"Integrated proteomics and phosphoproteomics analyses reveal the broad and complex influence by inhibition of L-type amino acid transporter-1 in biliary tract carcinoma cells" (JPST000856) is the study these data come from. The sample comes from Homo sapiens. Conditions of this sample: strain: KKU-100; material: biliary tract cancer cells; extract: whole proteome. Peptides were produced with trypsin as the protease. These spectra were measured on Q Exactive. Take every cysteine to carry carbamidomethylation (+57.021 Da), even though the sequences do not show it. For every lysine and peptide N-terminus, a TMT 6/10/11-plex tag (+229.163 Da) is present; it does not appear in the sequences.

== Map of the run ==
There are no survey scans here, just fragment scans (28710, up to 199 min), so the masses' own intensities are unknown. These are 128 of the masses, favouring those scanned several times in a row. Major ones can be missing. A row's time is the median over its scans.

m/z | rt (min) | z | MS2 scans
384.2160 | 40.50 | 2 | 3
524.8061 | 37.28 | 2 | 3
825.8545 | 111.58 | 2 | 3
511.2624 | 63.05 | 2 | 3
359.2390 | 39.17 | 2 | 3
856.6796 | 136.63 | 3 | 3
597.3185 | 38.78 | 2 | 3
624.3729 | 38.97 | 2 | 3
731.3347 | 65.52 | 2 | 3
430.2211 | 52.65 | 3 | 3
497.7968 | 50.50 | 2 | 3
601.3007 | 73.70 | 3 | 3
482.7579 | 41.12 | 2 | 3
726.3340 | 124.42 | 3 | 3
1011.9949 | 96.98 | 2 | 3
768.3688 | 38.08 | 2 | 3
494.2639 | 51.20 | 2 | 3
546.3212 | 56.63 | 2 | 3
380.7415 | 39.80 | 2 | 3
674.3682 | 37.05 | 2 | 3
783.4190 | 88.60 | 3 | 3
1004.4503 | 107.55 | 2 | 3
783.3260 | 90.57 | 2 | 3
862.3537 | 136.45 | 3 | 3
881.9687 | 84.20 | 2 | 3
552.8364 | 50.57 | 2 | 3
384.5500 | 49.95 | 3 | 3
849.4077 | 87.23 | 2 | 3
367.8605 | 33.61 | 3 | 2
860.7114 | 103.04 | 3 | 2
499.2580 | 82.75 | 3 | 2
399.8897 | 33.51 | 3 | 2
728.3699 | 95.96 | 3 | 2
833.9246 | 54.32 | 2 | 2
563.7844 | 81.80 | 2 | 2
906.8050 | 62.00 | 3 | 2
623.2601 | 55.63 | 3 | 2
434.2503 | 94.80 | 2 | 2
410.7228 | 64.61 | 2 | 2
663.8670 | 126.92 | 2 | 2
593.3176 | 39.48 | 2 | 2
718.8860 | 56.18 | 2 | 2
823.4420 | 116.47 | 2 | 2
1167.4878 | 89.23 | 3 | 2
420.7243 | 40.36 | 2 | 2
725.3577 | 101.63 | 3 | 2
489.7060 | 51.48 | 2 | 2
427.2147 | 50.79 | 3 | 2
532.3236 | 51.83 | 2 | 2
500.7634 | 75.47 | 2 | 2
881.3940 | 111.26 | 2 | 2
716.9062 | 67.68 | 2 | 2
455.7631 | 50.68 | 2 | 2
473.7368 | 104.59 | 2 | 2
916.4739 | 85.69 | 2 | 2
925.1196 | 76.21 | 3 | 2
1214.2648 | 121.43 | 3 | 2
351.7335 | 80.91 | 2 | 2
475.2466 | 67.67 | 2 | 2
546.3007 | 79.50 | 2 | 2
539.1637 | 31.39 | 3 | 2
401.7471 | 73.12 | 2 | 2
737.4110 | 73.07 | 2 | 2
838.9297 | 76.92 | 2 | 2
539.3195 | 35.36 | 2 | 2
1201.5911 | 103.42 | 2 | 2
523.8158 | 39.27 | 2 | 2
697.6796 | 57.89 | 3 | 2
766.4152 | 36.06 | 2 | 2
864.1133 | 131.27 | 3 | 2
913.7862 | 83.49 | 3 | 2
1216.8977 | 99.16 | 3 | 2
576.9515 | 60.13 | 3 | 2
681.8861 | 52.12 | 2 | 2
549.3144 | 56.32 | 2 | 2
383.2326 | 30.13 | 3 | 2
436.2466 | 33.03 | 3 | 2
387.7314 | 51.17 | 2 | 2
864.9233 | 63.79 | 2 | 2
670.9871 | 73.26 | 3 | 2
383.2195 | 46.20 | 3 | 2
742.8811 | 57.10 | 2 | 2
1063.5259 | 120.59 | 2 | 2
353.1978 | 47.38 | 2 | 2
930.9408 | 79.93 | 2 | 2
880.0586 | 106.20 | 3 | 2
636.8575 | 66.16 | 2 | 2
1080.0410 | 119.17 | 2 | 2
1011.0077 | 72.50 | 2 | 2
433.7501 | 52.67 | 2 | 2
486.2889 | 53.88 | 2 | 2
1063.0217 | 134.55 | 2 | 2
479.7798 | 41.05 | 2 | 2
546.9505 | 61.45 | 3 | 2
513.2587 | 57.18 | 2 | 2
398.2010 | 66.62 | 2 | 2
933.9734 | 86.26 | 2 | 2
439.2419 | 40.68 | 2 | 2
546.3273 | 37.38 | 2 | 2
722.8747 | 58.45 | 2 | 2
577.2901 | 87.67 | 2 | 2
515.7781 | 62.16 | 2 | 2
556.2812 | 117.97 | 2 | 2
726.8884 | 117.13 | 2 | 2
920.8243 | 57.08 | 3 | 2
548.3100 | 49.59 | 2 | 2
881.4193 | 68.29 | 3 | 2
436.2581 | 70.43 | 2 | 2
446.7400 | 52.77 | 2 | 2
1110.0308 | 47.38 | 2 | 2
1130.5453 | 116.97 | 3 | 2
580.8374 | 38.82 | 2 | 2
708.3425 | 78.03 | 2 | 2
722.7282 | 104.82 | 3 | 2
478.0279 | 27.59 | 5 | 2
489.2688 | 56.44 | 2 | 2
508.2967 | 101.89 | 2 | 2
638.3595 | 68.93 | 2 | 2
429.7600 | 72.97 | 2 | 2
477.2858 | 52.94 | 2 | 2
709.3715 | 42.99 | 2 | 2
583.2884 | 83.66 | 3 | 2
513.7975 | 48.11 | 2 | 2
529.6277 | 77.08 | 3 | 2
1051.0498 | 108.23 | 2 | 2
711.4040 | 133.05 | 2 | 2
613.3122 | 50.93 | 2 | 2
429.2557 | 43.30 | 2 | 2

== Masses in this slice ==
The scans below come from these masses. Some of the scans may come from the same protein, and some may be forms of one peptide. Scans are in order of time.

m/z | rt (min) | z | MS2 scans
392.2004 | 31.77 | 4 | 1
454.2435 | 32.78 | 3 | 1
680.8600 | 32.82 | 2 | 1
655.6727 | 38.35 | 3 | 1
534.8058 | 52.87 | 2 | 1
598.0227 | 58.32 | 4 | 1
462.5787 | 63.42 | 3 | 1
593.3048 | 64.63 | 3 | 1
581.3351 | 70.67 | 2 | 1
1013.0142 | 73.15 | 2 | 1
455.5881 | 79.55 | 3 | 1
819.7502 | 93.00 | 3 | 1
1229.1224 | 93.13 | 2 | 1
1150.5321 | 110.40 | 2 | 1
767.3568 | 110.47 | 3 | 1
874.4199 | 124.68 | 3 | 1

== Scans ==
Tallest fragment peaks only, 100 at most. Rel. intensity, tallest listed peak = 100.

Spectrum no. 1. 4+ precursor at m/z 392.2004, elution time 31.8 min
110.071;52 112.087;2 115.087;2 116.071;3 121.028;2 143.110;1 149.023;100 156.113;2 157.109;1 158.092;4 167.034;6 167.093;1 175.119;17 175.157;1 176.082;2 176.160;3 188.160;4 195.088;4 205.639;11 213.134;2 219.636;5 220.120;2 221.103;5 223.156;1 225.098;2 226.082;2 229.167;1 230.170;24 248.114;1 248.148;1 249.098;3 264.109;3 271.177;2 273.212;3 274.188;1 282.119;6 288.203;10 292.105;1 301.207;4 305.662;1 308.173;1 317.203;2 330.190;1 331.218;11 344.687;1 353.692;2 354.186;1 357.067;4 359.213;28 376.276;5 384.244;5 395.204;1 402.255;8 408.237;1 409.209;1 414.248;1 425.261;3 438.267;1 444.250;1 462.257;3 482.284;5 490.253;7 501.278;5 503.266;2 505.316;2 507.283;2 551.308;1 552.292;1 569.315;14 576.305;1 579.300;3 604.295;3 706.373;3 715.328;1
Likeliest peptide: EMNQQHSGHIR (99%)
Protein: DNA excision repair protein ERCC-5 (ERCC5, P28715)
Assignments: 110.071 [imm(H)] | 359.213 [b1] | 230.170 [tag ion] | 175.119 [y1] | 569.315 [y5] | 331.218 [a1] | 288.203 [y2] | 490.253 [b2] | 282.119 [int HSG] | 482.284 [y4] | 158.092 [y1-NH3] | 195.088 [int GH] | 604.295 [b3] | 706.373 [y6] | 425.261 [y3] | 264.109 [int HSG-H2O] | 462.257 [a2] | 112.087 [imm(R-NH3)] | 213.134 [y3 2+] | 225.098 [int HS] | 271.177 [y2-NH3] | 353.692 [y6 2+] | 408.237 [y3-NH3] | 344.687 [y6-H2O 2+] | 167.093 [int GH-CO] | 551.308 [y5-H2O] | 576.305 [a3] | 308.173 [int GHI] | 409.209 [y7-NH3 2+] | 552.292 [y5-NH3] | 157.109 [y1-H2O] | 715.328 [b4-NH3] | 395.204 [int SGHI]

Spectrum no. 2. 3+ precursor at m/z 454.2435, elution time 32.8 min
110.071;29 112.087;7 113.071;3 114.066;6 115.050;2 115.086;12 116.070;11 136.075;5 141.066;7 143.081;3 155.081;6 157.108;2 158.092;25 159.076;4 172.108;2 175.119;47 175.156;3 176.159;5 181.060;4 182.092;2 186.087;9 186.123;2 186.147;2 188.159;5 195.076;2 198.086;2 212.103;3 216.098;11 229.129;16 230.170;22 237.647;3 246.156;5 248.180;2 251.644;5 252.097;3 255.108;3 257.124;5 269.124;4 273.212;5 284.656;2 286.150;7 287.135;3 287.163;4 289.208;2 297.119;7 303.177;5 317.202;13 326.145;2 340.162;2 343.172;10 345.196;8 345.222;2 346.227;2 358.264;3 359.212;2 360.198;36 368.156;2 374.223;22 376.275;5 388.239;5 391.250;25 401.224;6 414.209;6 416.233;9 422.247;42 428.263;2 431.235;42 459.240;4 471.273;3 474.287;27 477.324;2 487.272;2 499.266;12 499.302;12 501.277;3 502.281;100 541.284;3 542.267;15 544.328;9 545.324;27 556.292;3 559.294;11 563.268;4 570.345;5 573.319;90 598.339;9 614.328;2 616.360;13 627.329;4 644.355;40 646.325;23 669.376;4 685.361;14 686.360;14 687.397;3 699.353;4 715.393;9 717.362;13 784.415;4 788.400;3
Likeliest peptide: SGQAAASQAGGAR (99%)
Protein: Chondroitin sulfate synthase 1 (CHSY1, Q86X52)
Assignments: 502.281 [b3] | 573.319 [b4] | 175.119 [y1] | 431.235 [y5] | 644.355 [b5] | 360.198 [y4] | 474.287 [a3] | 545.324 [a4] | 158.092 [y1-NH3] | 646.325 [y7] | 374.223 [b2] | 230.170 [tag ion] | 229.129 [y2-NH3] | 542.267 [y6-NH3] | 317.202 [b1] | 717.362 [y8] | 616.360 [a5] | 115.086 [int AA-CO] | 559.294 [y6] | 216.098 [int SQ] | 343.172 [y4-NH3] | 186.087 [int GQ] | 715.393 [b6] | 286.150 [y3-NH3] | 112.087 [imm(R-NH3)] | 141.066 [int AS-H2O] | 414.209 [y5-NH3] | 303.177 [y3] | 246.156 [y2] | 257.124 [int GQA] | 269.124 [int ASQ-H2O] | 699.353 [y8-H2O] | 784.415 [b7-H2O] | 159.076 [int AS] | 627.329 [b5-NH3] | 556.292 [b4-NH3] | 143.081 [int AA] | 287.135 [int ASQ] | 788.400 [y9] | 687.397 [a6] | 346.227 [a2] | 289.208 [a1] | 157.108 [y1-H2O] | 198.086 [int SQ-H2O] | 115.050 [int GG]

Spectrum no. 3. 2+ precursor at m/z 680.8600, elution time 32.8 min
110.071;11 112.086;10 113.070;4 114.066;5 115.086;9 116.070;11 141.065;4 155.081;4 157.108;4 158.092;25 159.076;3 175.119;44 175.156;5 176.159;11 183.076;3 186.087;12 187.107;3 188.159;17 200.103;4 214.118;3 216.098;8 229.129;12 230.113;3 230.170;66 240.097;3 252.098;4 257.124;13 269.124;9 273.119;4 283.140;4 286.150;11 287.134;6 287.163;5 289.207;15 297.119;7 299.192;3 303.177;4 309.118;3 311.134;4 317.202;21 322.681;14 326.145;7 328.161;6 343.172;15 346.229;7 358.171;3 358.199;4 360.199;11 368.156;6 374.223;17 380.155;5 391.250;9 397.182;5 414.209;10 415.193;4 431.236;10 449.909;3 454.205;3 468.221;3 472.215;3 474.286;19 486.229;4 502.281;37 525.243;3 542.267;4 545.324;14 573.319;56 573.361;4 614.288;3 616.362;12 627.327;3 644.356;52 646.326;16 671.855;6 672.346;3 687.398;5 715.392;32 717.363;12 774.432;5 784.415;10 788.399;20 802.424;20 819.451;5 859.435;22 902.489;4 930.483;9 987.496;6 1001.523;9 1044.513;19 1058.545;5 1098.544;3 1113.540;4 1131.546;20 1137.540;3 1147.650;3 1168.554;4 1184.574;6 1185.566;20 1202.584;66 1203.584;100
The same neutral mass as scan 2, at another charge and at about the same time. Recurring here: scan 2's b6, y1, y3, y4, y5, y7, y8 and y9.
Likeliest peptide: SGQAAASQAGGAR (99%)
Protein: Chondroitin sulfate synthase 1 (CHSY1, Q86X52)
Assignments: 230.170 [tag ion] | 573.319 [b4] | 644.356 [b5] | 175.119 [y1] | 502.281 [b3] | 715.392 [b6] | 158.092 [y1-NH3] | 859.435 [y10] | 317.202 [b1] | 802.424 [b7] | 788.399 [y9] | 1044.513 [y12] | 474.286 [a3] | 374.223 [b2] | 646.326 [y7] | 343.172 [y4-NH3] | 289.207 [a1] | 545.324 [a4] | 257.124 [int GQA] | 616.362 [a5] | 186.087 [int GQ] | 229.129 [y2-NH3] | 717.363 [y8] | 360.199 [y4] | 286.150 [y3-NH3] | 112.086 [imm(R-NH3)] | 431.236 [y5] | 784.415 [b7-H2O] | 414.209 [y5-NH3] | 269.124 [int ASQ-H2O] | 930.483 [b8] | 1001.523 [b9] | 216.098 [int SQ] | 346.229 [a2] | 987.496 [y11] | 671.855 [precursor-H2O 2+] | 328.161 [int GQAA] | 287.134 [int ASQ] | 1058.545 [b10] | 687.398 [a6] | 774.432 [a7] | 200.103 [int QA] | 542.267 [y6-NH3] | 157.108 [y1-H2O] | 303.177 [y3] | 902.489 [a8] | 141.065 [int AS-H2O] | 672.346 [precursor-NH3 2+] | 627.327 [b5-NH3] | 159.076 [int AS] | 230.113 [int AAS] | 214.118 [int AAA] | 358.171 [int AASQ] | 1098.544 [b11-NH3]

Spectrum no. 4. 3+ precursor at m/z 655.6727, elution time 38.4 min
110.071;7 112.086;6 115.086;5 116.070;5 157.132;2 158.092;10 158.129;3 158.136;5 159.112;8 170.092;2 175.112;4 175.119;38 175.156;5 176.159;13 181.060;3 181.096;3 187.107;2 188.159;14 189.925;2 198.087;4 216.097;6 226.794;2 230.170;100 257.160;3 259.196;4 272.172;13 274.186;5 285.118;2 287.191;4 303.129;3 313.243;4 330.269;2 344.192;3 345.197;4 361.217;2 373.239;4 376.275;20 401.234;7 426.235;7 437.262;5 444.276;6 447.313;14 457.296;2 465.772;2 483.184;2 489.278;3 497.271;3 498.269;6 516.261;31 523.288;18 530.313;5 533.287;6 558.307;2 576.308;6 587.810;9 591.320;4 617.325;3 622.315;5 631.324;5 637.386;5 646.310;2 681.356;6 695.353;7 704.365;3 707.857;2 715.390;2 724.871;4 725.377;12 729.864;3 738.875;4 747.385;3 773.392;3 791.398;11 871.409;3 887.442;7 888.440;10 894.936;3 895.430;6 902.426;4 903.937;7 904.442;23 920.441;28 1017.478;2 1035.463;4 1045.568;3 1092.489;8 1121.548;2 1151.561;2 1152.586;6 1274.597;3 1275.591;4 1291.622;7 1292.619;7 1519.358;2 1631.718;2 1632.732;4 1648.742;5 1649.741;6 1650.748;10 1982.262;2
Likeliest peptide: GNDKGDESQSQSVR (99%)
Protein: Target of EGR1 protein 1 (TOE1, Q96GM8)
Assignments: 230.170 [tag ion] | 175.119 [y1] | 516.261 [b3] | 920.441 [y8] | 523.288 [b6 2+] | 725.377 [y11 2+] | 791.398 [y7] | 158.092 [y1-NH3] | 587.810 [b7 2+] | 1092.489 [y10] | 401.234 [b2] | 887.442 [b13-NH3 2+] | 695.353 [b9 2+] | 112.086 [imm(R-NH3)] | 576.308 [y5] | 631.324 [b8 2+] | 530.313 [int DKG] | 274.186 [y2] | 622.315 [b8-H2O 2+] | 437.262 [b4 2+] | 259.196 [a1] | 738.875 [b10 2+] | 287.191 [b1] | 373.239 [a2] | 1035.463 [y9] | 902.426 [y8-H2O] | 257.160 [y2-NH3] | 1045.568 [b6] | 489.278 [y4] | 773.392 [y7-H2O] | 704.365 [y6] | 344.192 [y3-NH3] | 729.864 [b10-H2O 2+] | 303.129 [int SQS] | 465.772 [b5 2+] | 285.118 [int SQS-H2O] | 361.217 [y3]

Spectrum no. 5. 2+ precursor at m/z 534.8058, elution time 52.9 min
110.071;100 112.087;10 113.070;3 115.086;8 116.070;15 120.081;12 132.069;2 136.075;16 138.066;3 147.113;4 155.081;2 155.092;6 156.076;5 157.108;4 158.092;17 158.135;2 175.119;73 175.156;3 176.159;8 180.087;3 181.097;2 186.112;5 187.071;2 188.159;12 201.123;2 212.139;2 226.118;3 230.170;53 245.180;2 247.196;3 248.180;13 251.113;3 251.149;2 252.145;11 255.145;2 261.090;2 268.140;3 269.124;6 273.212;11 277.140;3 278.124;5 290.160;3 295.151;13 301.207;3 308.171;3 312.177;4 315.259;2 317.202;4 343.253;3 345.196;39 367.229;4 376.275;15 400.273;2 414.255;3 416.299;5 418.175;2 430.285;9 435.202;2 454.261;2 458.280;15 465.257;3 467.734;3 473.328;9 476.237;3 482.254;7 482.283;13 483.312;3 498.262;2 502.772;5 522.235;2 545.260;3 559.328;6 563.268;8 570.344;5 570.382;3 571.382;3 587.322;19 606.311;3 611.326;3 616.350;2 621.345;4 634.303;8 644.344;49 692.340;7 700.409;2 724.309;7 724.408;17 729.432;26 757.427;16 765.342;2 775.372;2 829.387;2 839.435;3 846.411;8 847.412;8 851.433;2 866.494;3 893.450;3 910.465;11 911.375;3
Likeliest peptide: DLEGLHR (99%)
Protein: Stromal interaction molecule 1 (STIM1, Q13586)
Assignments: 110.071 [imm(H)] | 175.119 [y1] | 230.170 [tag ion] | 644.344 [b4] | 345.196 [b1] | 729.432 [a5] | 587.322 [b3] | 158.092 [y1-NH3] | 724.408 [y6] | 757.427 [b5] | 458.280 [b2] | 295.151 [y2-NH3] | 482.283 [y4] | 112.087 [imm(R-NH3)] | 430.285 [a2] | 559.328 [a3] | 157.108 [y1-H2O] | 312.177 [y2] | 317.202 [a1] | 465.257 [y4-NH3] | 308.171 [int GLH] | 611.326 [y5] | 187.071 [int EG] | 251.149 [int LH] | 616.350 [a4]

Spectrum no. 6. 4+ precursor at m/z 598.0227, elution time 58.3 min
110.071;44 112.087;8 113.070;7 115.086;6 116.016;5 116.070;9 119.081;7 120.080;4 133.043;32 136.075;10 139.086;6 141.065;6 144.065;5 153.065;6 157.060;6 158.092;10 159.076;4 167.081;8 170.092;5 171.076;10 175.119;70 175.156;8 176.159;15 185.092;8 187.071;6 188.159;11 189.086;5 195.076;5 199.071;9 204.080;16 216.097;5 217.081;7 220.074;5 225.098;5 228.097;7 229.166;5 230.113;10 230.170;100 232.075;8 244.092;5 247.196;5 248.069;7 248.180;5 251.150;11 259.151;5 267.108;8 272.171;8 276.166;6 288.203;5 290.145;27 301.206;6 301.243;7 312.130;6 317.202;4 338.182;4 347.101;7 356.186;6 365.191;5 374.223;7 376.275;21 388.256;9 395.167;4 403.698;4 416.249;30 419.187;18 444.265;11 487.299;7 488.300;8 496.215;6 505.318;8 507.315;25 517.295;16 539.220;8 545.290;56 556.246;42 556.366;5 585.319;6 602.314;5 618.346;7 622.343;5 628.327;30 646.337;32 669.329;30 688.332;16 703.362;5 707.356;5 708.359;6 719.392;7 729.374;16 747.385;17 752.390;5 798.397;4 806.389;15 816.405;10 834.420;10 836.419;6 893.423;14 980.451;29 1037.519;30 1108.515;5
Likeliest peptide: WETTSCADTQSSHLHEDR (99%)
Protein: Tapasin-related protein (TAPBPL, Q9BX59)
Assignments: 230.170 [tag ion] | 175.119 [y1] | 545.290 [b2] | 110.071 [imm(H)] | 556.246 [y4] | 646.337 [b3] | 133.043 [imm(C(cam))] | 416.249 [b1] | 628.327 [b3-H2O] | 669.329 [y5] | 980.451 [y8] | 290.145 [y2] | 419.187 [y3] | 747.385 [b4] | 204.080 [int CA-CO] | 729.374 [b4-H2O] | 517.295 [a2] | 806.389 [y6] | 893.423 [y7] | 251.150 [int HL] | 171.076 [int TS-H2O] | 230.113 [int TQ] | 158.092 [y1-NH3] | 834.420 [b5] | 816.405 [b5-H2O] | 199.071 [int DT-H2O] | 388.256 [a1] | 232.075 [int CA] | 267.108 [int HE] | 112.087 [imm(R-NH3)] | 539.220 [y4-NH3] | 347.101 [int CAD] | 719.392 [a4] | 618.346 [a3] | 248.069 [int SC] | 217.081 [int DT] | 312.130 [int SSH] | 187.071 [int AD] | 189.086 [int TS] | 216.097 [int QS] | 225.098 [int SH] | 1108.515 [y9] | 220.074 [int SC-CO] | 403.698 [y6 2+] | 338.182 [int SHL] | 159.076 [int AD-CO]

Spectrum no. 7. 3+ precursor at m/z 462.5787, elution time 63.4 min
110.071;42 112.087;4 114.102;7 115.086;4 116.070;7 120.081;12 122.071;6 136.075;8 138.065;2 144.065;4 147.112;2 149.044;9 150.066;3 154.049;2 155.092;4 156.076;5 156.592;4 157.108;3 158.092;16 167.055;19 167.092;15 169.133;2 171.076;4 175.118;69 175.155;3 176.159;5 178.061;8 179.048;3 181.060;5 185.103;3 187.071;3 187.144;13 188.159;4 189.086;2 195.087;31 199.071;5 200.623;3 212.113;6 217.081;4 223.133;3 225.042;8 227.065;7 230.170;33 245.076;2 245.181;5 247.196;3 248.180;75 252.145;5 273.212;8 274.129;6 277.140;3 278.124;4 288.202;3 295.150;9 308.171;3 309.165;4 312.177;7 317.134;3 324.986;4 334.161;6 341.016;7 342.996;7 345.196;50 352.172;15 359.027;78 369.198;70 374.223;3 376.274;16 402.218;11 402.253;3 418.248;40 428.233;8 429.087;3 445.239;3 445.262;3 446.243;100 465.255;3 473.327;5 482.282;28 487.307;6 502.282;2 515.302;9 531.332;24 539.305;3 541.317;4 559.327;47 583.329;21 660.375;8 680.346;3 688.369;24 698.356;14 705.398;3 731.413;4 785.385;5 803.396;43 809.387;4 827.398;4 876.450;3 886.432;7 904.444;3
Likeliest peptide: DTLEN(+0.98)TIGHR (99%)
Protein: Enoyl-CoA delta isomerase 1, mitochondrial (ECI1, P42126)
Assignments: 446.243 [b2] | 369.198 [y3] | 175.118 [y1] | 345.196 [b1] | 559.327 [b3] | 803.396 [b5] | 110.071 [imm(H)] | 418.248 [a2] | 230.170 [tag ion] | 195.087 [int GH] | 482.282 [y4] | 531.332 [a3] | 688.369 [b4] | 583.329 [y5] | 158.092 [y1-NH3] | 352.172 [y3-NH3] | 167.092 [int GH-CO] | 698.356 [y6] | 295.150 [y2-NH3] | 428.233 [b2-H2O] | 660.375 [a4] | 312.177 [y2] | 227.065 [int EN(+0.98)-H2O] | 886.432 [b6-H2O] | 199.071 [int N(+0.98)T-H2O] | 785.385 [b5-H2O] | 541.317 [b3-H2O] | 112.087 [imm(R-NH3)] | 217.081 [int N(+0.98)T] | 156.592 [y2 2+] | 809.387 [y7-H2O] | 827.398 [y7] | 465.255 [y4-NH3] | 876.450 [a6] | 680.346 [y6-H2O] | 185.103 [y3 2+] | 308.171 [int IGH] | 904.444 [b6] | 157.108 [y1-H2O] | 189.086 [int N(+0.98)T-CO] | 245.076 [int EN(+0.98)]

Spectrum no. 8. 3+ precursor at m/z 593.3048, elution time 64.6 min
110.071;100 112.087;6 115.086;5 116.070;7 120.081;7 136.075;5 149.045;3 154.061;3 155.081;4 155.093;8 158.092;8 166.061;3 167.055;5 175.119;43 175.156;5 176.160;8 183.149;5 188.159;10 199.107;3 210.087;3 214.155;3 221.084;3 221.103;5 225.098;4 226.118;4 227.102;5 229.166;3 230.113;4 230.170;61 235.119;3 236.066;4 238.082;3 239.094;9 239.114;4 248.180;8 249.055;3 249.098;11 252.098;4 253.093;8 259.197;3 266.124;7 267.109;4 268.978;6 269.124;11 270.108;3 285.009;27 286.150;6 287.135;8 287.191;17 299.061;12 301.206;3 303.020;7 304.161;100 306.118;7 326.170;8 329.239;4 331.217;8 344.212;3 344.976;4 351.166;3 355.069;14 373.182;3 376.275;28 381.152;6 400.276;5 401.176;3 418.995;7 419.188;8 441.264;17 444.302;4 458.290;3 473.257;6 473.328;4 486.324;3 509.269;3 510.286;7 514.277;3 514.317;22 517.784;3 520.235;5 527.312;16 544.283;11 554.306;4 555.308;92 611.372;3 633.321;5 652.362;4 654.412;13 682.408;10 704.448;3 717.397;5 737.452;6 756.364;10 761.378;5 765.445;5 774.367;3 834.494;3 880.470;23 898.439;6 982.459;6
Likeliest peptide: GPGNPLDHQITN(+0.98)ER (99%)
Protein: Melanoma inhibitory activity protein 2 (MIA2, Q96PC5) (or a close relative)
Assignments: 110.071 [imm(H)] | 304.161 [y2] | 555.308 [b4] | 230.170 [tag ion] | 175.119 [y1] | 880.470 [b7] | 287.191 [b1] | 441.264 [b3] | 527.312 [a4] | 269.124 [int PGN] | 158.092 [y1-NH3] | 253.093 [int DH] | 326.170 [int PLD] | 419.188 [y3] | 287.135 [y2-NH3] | 266.124 [int HQ] | 112.087 [imm(R-NH3)] | 737.452 [a6] | 381.152 [int DHQ] | 286.150 [y2-H2O] | 898.439 [y7] | 761.378 [y6] | 633.321 [y5] | 520.235 [y4] | 765.445 [b6] | 652.362 [b5] | 225.098 [int DH-CO] | 155.081 [int PG] | 259.197 [a1] | 401.176 [y3-H2O] | 509.269 [b8 2+]

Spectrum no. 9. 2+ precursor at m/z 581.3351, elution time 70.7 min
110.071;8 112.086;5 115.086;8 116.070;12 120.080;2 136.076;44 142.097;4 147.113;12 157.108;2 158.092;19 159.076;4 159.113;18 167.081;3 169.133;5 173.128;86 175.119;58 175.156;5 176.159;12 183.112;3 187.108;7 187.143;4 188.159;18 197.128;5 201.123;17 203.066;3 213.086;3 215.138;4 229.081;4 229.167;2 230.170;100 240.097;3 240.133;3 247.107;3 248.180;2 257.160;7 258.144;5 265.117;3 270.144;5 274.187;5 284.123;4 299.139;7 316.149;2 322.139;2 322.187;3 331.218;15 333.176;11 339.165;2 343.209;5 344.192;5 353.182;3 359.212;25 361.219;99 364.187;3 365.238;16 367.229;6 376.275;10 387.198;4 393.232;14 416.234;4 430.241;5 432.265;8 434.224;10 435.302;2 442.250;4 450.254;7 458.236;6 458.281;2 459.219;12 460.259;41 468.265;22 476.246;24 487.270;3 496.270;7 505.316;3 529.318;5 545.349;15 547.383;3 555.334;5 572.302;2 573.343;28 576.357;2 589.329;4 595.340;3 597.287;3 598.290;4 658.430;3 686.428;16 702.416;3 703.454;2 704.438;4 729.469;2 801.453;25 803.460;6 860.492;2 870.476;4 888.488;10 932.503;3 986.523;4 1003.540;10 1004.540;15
Likeliest peptide: ETILN(+0.98)SVR (99%)
Protein: Ribosome-releasing factor 2, mitochondrial (GFM2, Q969S9)
Assignments: 230.170 [tag ion] | 361.219 [y3] | 175.119 [y1] | 460.259 [b2] | 573.343 [b3] | 801.453 [b5] | 359.212 [b1] | 476.246 [y4] | 158.092 [y1-NH3] | 159.113 [int SV-CO] | 686.428 [b4] | 545.349 [a3] | 331.218 [a1] | 393.232 [y7-H2O 2+] | 459.219 [y4-NH3] | 888.488 [b6] | 432.265 [a2] | 257.160 [y2-NH3] | 187.108 [int SV] | 803.460 [y7] | 458.236 [y4-H2O] | 274.187 [y2] | 344.192 [y3-NH3] | 343.209 [y3-H2O] | 197.128 [int TI-H2O] | 555.334 [b3-H2O] | 112.086 [imm(R-NH3)] | 187.143 [int TI-CO] | 442.250 [b2-H2O] | 870.476 [b6-H2O] | 589.329 [y5] | 215.138 [int TI] | 203.066 [int N(+0.98)S] | 702.416 [y6] | 658.430 [a4] | 572.302 [y5-NH3] | 316.149 [int LN(+0.98)S] | 157.108 [y1-H2O] | 860.492 [a6]

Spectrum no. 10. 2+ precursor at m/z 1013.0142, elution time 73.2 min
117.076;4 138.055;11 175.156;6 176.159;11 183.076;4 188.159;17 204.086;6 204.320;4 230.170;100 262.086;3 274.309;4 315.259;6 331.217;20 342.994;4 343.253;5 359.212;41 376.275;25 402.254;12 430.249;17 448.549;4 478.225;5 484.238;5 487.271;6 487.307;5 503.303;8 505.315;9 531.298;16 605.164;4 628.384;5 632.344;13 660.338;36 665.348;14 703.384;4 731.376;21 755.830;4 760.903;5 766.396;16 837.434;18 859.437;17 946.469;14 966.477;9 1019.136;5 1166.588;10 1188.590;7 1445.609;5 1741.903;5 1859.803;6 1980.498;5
Likeliest peptide: EATEAQSLEATCEK (99%)
Protein: Melanoma inhibitory activity protein 2 (MIA2, Q96PC5) (or a close relative)
Assignments: 230.170 [tag ion] | 359.212 [b1] | 660.338 [b4] | 376.275 [y1] | 731.376 [b5] | 331.217 [a1] | 837.434 [y5] | 859.437 [b6] | 430.249 [b2] | 766.396 [y4] | 531.298 [b3] | 665.348 [y3] | 946.469 [b7] | 632.344 [a4] | 402.254 [a2] | 1166.588 [y8] | 966.477 [y6] | 505.315 [y2] | 503.303 [a3] | 1188.590 [b9] | 487.307 [y2-H2O] | 703.384 [a5] | 262.086 [int TC]

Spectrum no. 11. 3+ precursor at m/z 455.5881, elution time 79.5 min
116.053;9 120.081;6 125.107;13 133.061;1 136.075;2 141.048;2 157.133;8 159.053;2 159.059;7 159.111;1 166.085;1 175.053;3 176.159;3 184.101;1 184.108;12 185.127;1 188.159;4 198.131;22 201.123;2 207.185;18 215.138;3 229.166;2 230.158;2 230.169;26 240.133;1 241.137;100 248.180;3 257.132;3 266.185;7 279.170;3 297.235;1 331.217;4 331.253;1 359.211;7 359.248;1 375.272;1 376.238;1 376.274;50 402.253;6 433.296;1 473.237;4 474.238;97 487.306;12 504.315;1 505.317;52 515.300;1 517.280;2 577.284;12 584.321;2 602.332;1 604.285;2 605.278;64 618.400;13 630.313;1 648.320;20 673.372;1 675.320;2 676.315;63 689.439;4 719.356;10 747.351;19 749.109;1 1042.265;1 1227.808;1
Likeliest peptide: EDMAALEK (99%)
Protein: Tubulin alpha-1A chain (TUBA1A, Q71U36) (or a close relative)
Assignments: 474.238 [b2] | 605.278 [b3] | 676.315 [b4] | 505.317 [y2] | 376.274 [y1] | 230.169 [tag ion] | 648.320 [a4] | 747.351 [b5] | 618.400 [y3] | 577.284 [a3] | 487.306 [y2-H2O] | 719.356 [a5] | 157.133 [int AL-CO] | 359.211 [b1] | 331.217 [a1] | 689.439 [y4] | 359.248 [y1-NH3] | 185.127 [int AL]

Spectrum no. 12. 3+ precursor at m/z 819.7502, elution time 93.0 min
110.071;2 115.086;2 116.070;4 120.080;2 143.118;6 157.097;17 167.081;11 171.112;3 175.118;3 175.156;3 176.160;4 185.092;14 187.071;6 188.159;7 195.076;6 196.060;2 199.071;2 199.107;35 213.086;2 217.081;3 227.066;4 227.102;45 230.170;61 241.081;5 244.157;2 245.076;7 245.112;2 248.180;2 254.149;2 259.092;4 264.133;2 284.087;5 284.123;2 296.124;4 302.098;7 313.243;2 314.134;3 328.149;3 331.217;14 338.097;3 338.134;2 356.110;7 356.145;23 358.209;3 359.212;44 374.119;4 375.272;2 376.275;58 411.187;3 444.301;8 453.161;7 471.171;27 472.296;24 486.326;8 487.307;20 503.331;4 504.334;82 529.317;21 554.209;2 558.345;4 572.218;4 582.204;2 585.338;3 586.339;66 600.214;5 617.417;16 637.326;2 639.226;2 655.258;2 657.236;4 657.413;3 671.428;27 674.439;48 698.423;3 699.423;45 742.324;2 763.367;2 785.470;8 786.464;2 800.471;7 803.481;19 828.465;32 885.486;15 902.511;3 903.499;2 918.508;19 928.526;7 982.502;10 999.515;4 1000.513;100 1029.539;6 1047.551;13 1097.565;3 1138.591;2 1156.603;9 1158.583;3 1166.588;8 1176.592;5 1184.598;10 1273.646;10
Likeliest peptide: ELGGLEGDPSPEEDEGIQK (99%)
Protein: Protein canopy homolog 3 (CNPY3, Q9BT09)
Assignments: 1000.513 [b8] | 504.334 [y2] | 586.339 [b4] | 230.170 [tag ion] | 376.275 [y1] | 674.439 [y4] | 699.423 [b5] | 227.102 [int PE] | 359.212 [b1] | 199.107 [int PE-CO] | 828.465 [b6] | 471.171 [int PEED] | 671.428 [a5] | 472.296 [b2] | 356.145 [int PEE] | 529.317 [b3] | 487.307 [y2-NH3] | 918.508 [y6] | 803.481 [y5] | 157.097 [int PS-CO] | 617.417 [y3] | 885.486 [b7] | 331.217 [a1] | 185.092 [int PS] | 1047.551 [y7] | 167.081 [int PS-H2O] | 1184.598 [b10] | 982.502 [b8-H2O] | 1273.646 [y9] | 1156.603 [a10] | 486.326 [y2-H2O] | 1166.588 [b10-H2O] | 785.470 [y5-H2O] | 444.301 [a2] | 800.471 [a6] | 245.076 [int ED] | 302.098 [int EGD] | 356.110 [int EED-H2O] | 187.071 [int EG] | 1029.539 [y7-H2O] | 143.118 [int LG-CO] | 600.214 [int PEEDE] | 284.087 [int EGD-H2O] | 1176.592 [y8] | 241.081 [int EE-H2O] | 296.124 [int SPE-H2O] | 227.066 [int ED-H2O] | 657.236 [int PEEDEG] | 558.345 [a4] | 374.119 [int EED] | 259.092 [int EE] | 217.081 [int ED-CO] | 171.112 [int LG] | 411.187 [int PSPE] | 314.134 [int SPE] | 657.413 [y4-NH3] | 1097.565 [b9] | 1158.583 [y8-H2O] | 655.258 [int PSPEED] | 637.326 [y9 2+] | 213.086 [int DP] | 338.134 [int PEE-H2O] | 244.157 [y2-NH3 2+]

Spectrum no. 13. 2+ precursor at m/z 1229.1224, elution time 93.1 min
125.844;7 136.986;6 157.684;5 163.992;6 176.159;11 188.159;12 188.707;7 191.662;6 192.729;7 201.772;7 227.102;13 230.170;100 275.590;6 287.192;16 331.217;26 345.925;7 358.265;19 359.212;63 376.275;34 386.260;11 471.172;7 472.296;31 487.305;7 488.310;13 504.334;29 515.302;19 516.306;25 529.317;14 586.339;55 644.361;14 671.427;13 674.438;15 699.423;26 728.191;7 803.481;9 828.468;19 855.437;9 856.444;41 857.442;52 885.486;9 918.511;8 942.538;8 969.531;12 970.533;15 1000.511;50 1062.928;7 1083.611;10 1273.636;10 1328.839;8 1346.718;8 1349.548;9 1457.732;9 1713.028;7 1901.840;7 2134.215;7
The same neutral mass as scan 12, in a different charge state and at about the same time. Shared peaks include that scan's b7, b8, y1, y2, y4, y5, y6 and y9.
Likeliest peptide: ELGGLEGDPSPEEDEGIQK (99%)
Protein: Protein canopy homolog 3 (CNPY3, Q9BT09)
Assignments: 230.170 [tag ion] | 359.212 [b1] | 586.339 [b4] | 1000.511 [b8] | 376.275 [y1] | 472.296 [b2] | 504.334 [y2] | 331.217 [a1] | 699.423 [b5] | 358.265 [y1-H2O] | 828.468 [b6] | 674.438 [y4] | 529.317 [b3] | 227.102 [int PE] | 671.427 [a5] | 1273.636 [y9] | 885.486 [b7] | 1457.732 [y11] | 803.481 [y5] | 918.511 [y6] | 487.305 [y2-NH3] | 471.172 [int PEED]

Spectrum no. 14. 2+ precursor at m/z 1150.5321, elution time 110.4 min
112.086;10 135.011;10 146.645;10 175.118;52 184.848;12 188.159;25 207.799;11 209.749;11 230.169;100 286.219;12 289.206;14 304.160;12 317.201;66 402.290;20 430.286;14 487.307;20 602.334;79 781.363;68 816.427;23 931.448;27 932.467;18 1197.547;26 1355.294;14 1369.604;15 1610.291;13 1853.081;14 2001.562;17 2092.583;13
Likeliest peptide: SLGDVDDGDTVTDFMAQER (99%)
Protein: Ribosome-releasing factor 2, mitochondrial (GFM2, Q969S9)
Assignments: 230.169 [tag ion] | 602.334 [b4] | 781.363 [y6] | 317.201 [b1] | 175.118 [y1] | 931.448 [b7] | 1197.547 [y10] | 816.427 [b6] | 487.307 [b3] | 402.290 [a2] | 1369.604 [y12] | 289.206 [a1] | 430.286 [b2] | 304.160 [y2] | 112.086 [imm(R-NH3)]

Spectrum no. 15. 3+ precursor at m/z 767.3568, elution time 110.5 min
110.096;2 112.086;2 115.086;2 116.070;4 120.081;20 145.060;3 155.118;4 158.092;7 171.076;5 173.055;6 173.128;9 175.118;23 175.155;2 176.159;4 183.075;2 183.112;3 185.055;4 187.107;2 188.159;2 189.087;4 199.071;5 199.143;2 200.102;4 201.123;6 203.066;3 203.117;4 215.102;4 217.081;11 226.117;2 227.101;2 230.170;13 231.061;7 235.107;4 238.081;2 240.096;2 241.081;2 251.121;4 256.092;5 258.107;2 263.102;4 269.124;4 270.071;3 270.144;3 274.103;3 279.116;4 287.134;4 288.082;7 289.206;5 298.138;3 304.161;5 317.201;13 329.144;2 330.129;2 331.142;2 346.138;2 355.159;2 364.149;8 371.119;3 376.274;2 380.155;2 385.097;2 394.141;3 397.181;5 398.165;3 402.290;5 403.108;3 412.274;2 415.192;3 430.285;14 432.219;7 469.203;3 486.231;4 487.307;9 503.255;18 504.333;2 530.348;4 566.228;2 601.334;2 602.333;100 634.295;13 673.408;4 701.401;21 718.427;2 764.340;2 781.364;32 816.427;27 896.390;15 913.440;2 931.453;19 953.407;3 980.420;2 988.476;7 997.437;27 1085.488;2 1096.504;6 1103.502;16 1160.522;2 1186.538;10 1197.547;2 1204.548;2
The same neutral mass as scan 14, at another charge and at about the same time. The peaks in common include scan 14's b3, b4, b6, b7, y1, y2, y6 and y10.
Likeliest peptide: SLGDVDDGDTVTDFMAQER (99%)
Protein: Ribosome-releasing factor 2, mitochondrial (GFM2, Q969S9)
Assignments: 602.333 [b4] | 781.364 [y6] | 997.437 [y8] | 816.427 [b6] | 175.118 [y1] | 701.401 [b5] | 120.081 [imm(F)] | 931.453 [b7] | 503.255 [y4] | 1103.502 [b9] | 896.390 [y7] | 430.285 [b2] | 230.170 [tag ion] | 634.295 [y5] | 317.201 [b1] | 217.081 [int DT] | 1186.538 [b10-H2O] | 173.128 [int TV-CO] | 487.307 [b3] | 364.149 [int TDF] | 432.219 [y3] | 288.082 [int DDG] | 231.061 [int DD] | 158.092 [y1-NH3] | 988.476 [b8] | 173.055 [int GD] | 1096.504 [y9] | 201.123 [int TV] | 256.092 [int GDT-H2O] | 402.290 [a2] | 199.071 [int DT-H2O] | 304.161 [y2] | 289.206 [a1] | 263.102 [int DF] | 215.102 [int DV] | 287.134 [y2-NH3] | 235.107 [int DF-CO] | 673.408 [a5] | 279.116 [int FM] | 200.102 [int AQ] | 486.231 [y4-NH3] | 251.121 [int FM-CO] | 189.087 [int DT-CO] | 415.192 [y3-NH3] | 274.103 [int GDT] | 203.066 [int DD-CO] | 145.060 [int GD-CO] | 403.108 [int DDGD] | 183.112 [int TV-H2O] | 394.141 [int DFM] | 1197.547 [y10] | 1204.548 [b10] | 112.086 [imm(R-NH3)] | 258.107 [int QE] | 764.340 [y6-NH3] | 412.274 [b2-H2O] | 1085.488 [b9-H2O] | 331.142 [int MAQ] | 240.096 [int QE-H2O] | 330.129 [int DVD] | 913.440 [b7-H2O] | 329.144 [int AQE] | 187.107 [int DV-CO] | 980.420 [y8-NH3] | 346.138 [int TDF-H2O]

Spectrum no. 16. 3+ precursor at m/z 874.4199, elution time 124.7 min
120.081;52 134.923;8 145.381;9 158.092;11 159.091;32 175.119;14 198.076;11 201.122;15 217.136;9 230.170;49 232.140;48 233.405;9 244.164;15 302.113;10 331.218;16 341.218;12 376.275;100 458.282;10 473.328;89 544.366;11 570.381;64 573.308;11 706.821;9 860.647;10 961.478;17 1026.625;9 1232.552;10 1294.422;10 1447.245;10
Likeliest peptide: unidentified

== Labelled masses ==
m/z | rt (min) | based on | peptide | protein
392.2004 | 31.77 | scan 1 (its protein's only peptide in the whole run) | EMNQQHSGHIR | ERCC5 (rests on one peptide)
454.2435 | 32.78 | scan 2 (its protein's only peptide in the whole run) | SGQAAASQAGGAR | CHSY1 (rests on one peptide)
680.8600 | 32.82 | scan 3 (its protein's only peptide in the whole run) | SGQAAASQAGGAR | CHSY1 (rests on one peptide)
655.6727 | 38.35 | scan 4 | GNDKGDESQSQSVR | TOE1
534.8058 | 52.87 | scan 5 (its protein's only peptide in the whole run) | DLEGLHR | STIM1 (rests on one peptide)
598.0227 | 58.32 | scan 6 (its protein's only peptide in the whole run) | WETTSCADTQSSHLHEDR | TAPBPL (rests on one peptide)
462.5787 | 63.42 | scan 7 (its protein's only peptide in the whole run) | DTLEN(+0.98)TIGHR | ECI1 (rests on one peptide)
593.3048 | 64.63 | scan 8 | GPGNPLDHQITN(+0.98)ER | MIA2 (or a close relative)
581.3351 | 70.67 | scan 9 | ETILN(+0.98)SVR | GFM2
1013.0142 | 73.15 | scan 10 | EATEAQSLEATCEK | MIA2 (or a close relative)
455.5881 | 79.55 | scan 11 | EDMAALEK | TUBA1A (or a close relative)
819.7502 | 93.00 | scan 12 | ELGGLEGDPSPEEDEGIQK | CNPY3
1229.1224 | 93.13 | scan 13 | ELGGLEGDPSPEEDEGIQK | CNPY3
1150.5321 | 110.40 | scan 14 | SLGDVDDGDTVTDFMAQER | GFM2
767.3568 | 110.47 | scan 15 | SLGDVDDGDTVTDFMAQER | GFM2
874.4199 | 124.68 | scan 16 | unknown | -

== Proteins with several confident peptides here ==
- Scans 8 and 10: 2 peptides of Melanoma inhibitory activity protein 2 (MIA2, Q96PC5). These scans cover residues 728-741 and 1169-1182 of its 1412 residues. Each could also come from a close relative.
- Scans 9, 14 and 15: 2 peptides of Ribosome-releasing factor 2, mitochondrial (GFM2, Q969S9). These scans cover residues 99-117 and 566-573 of its 779 residues.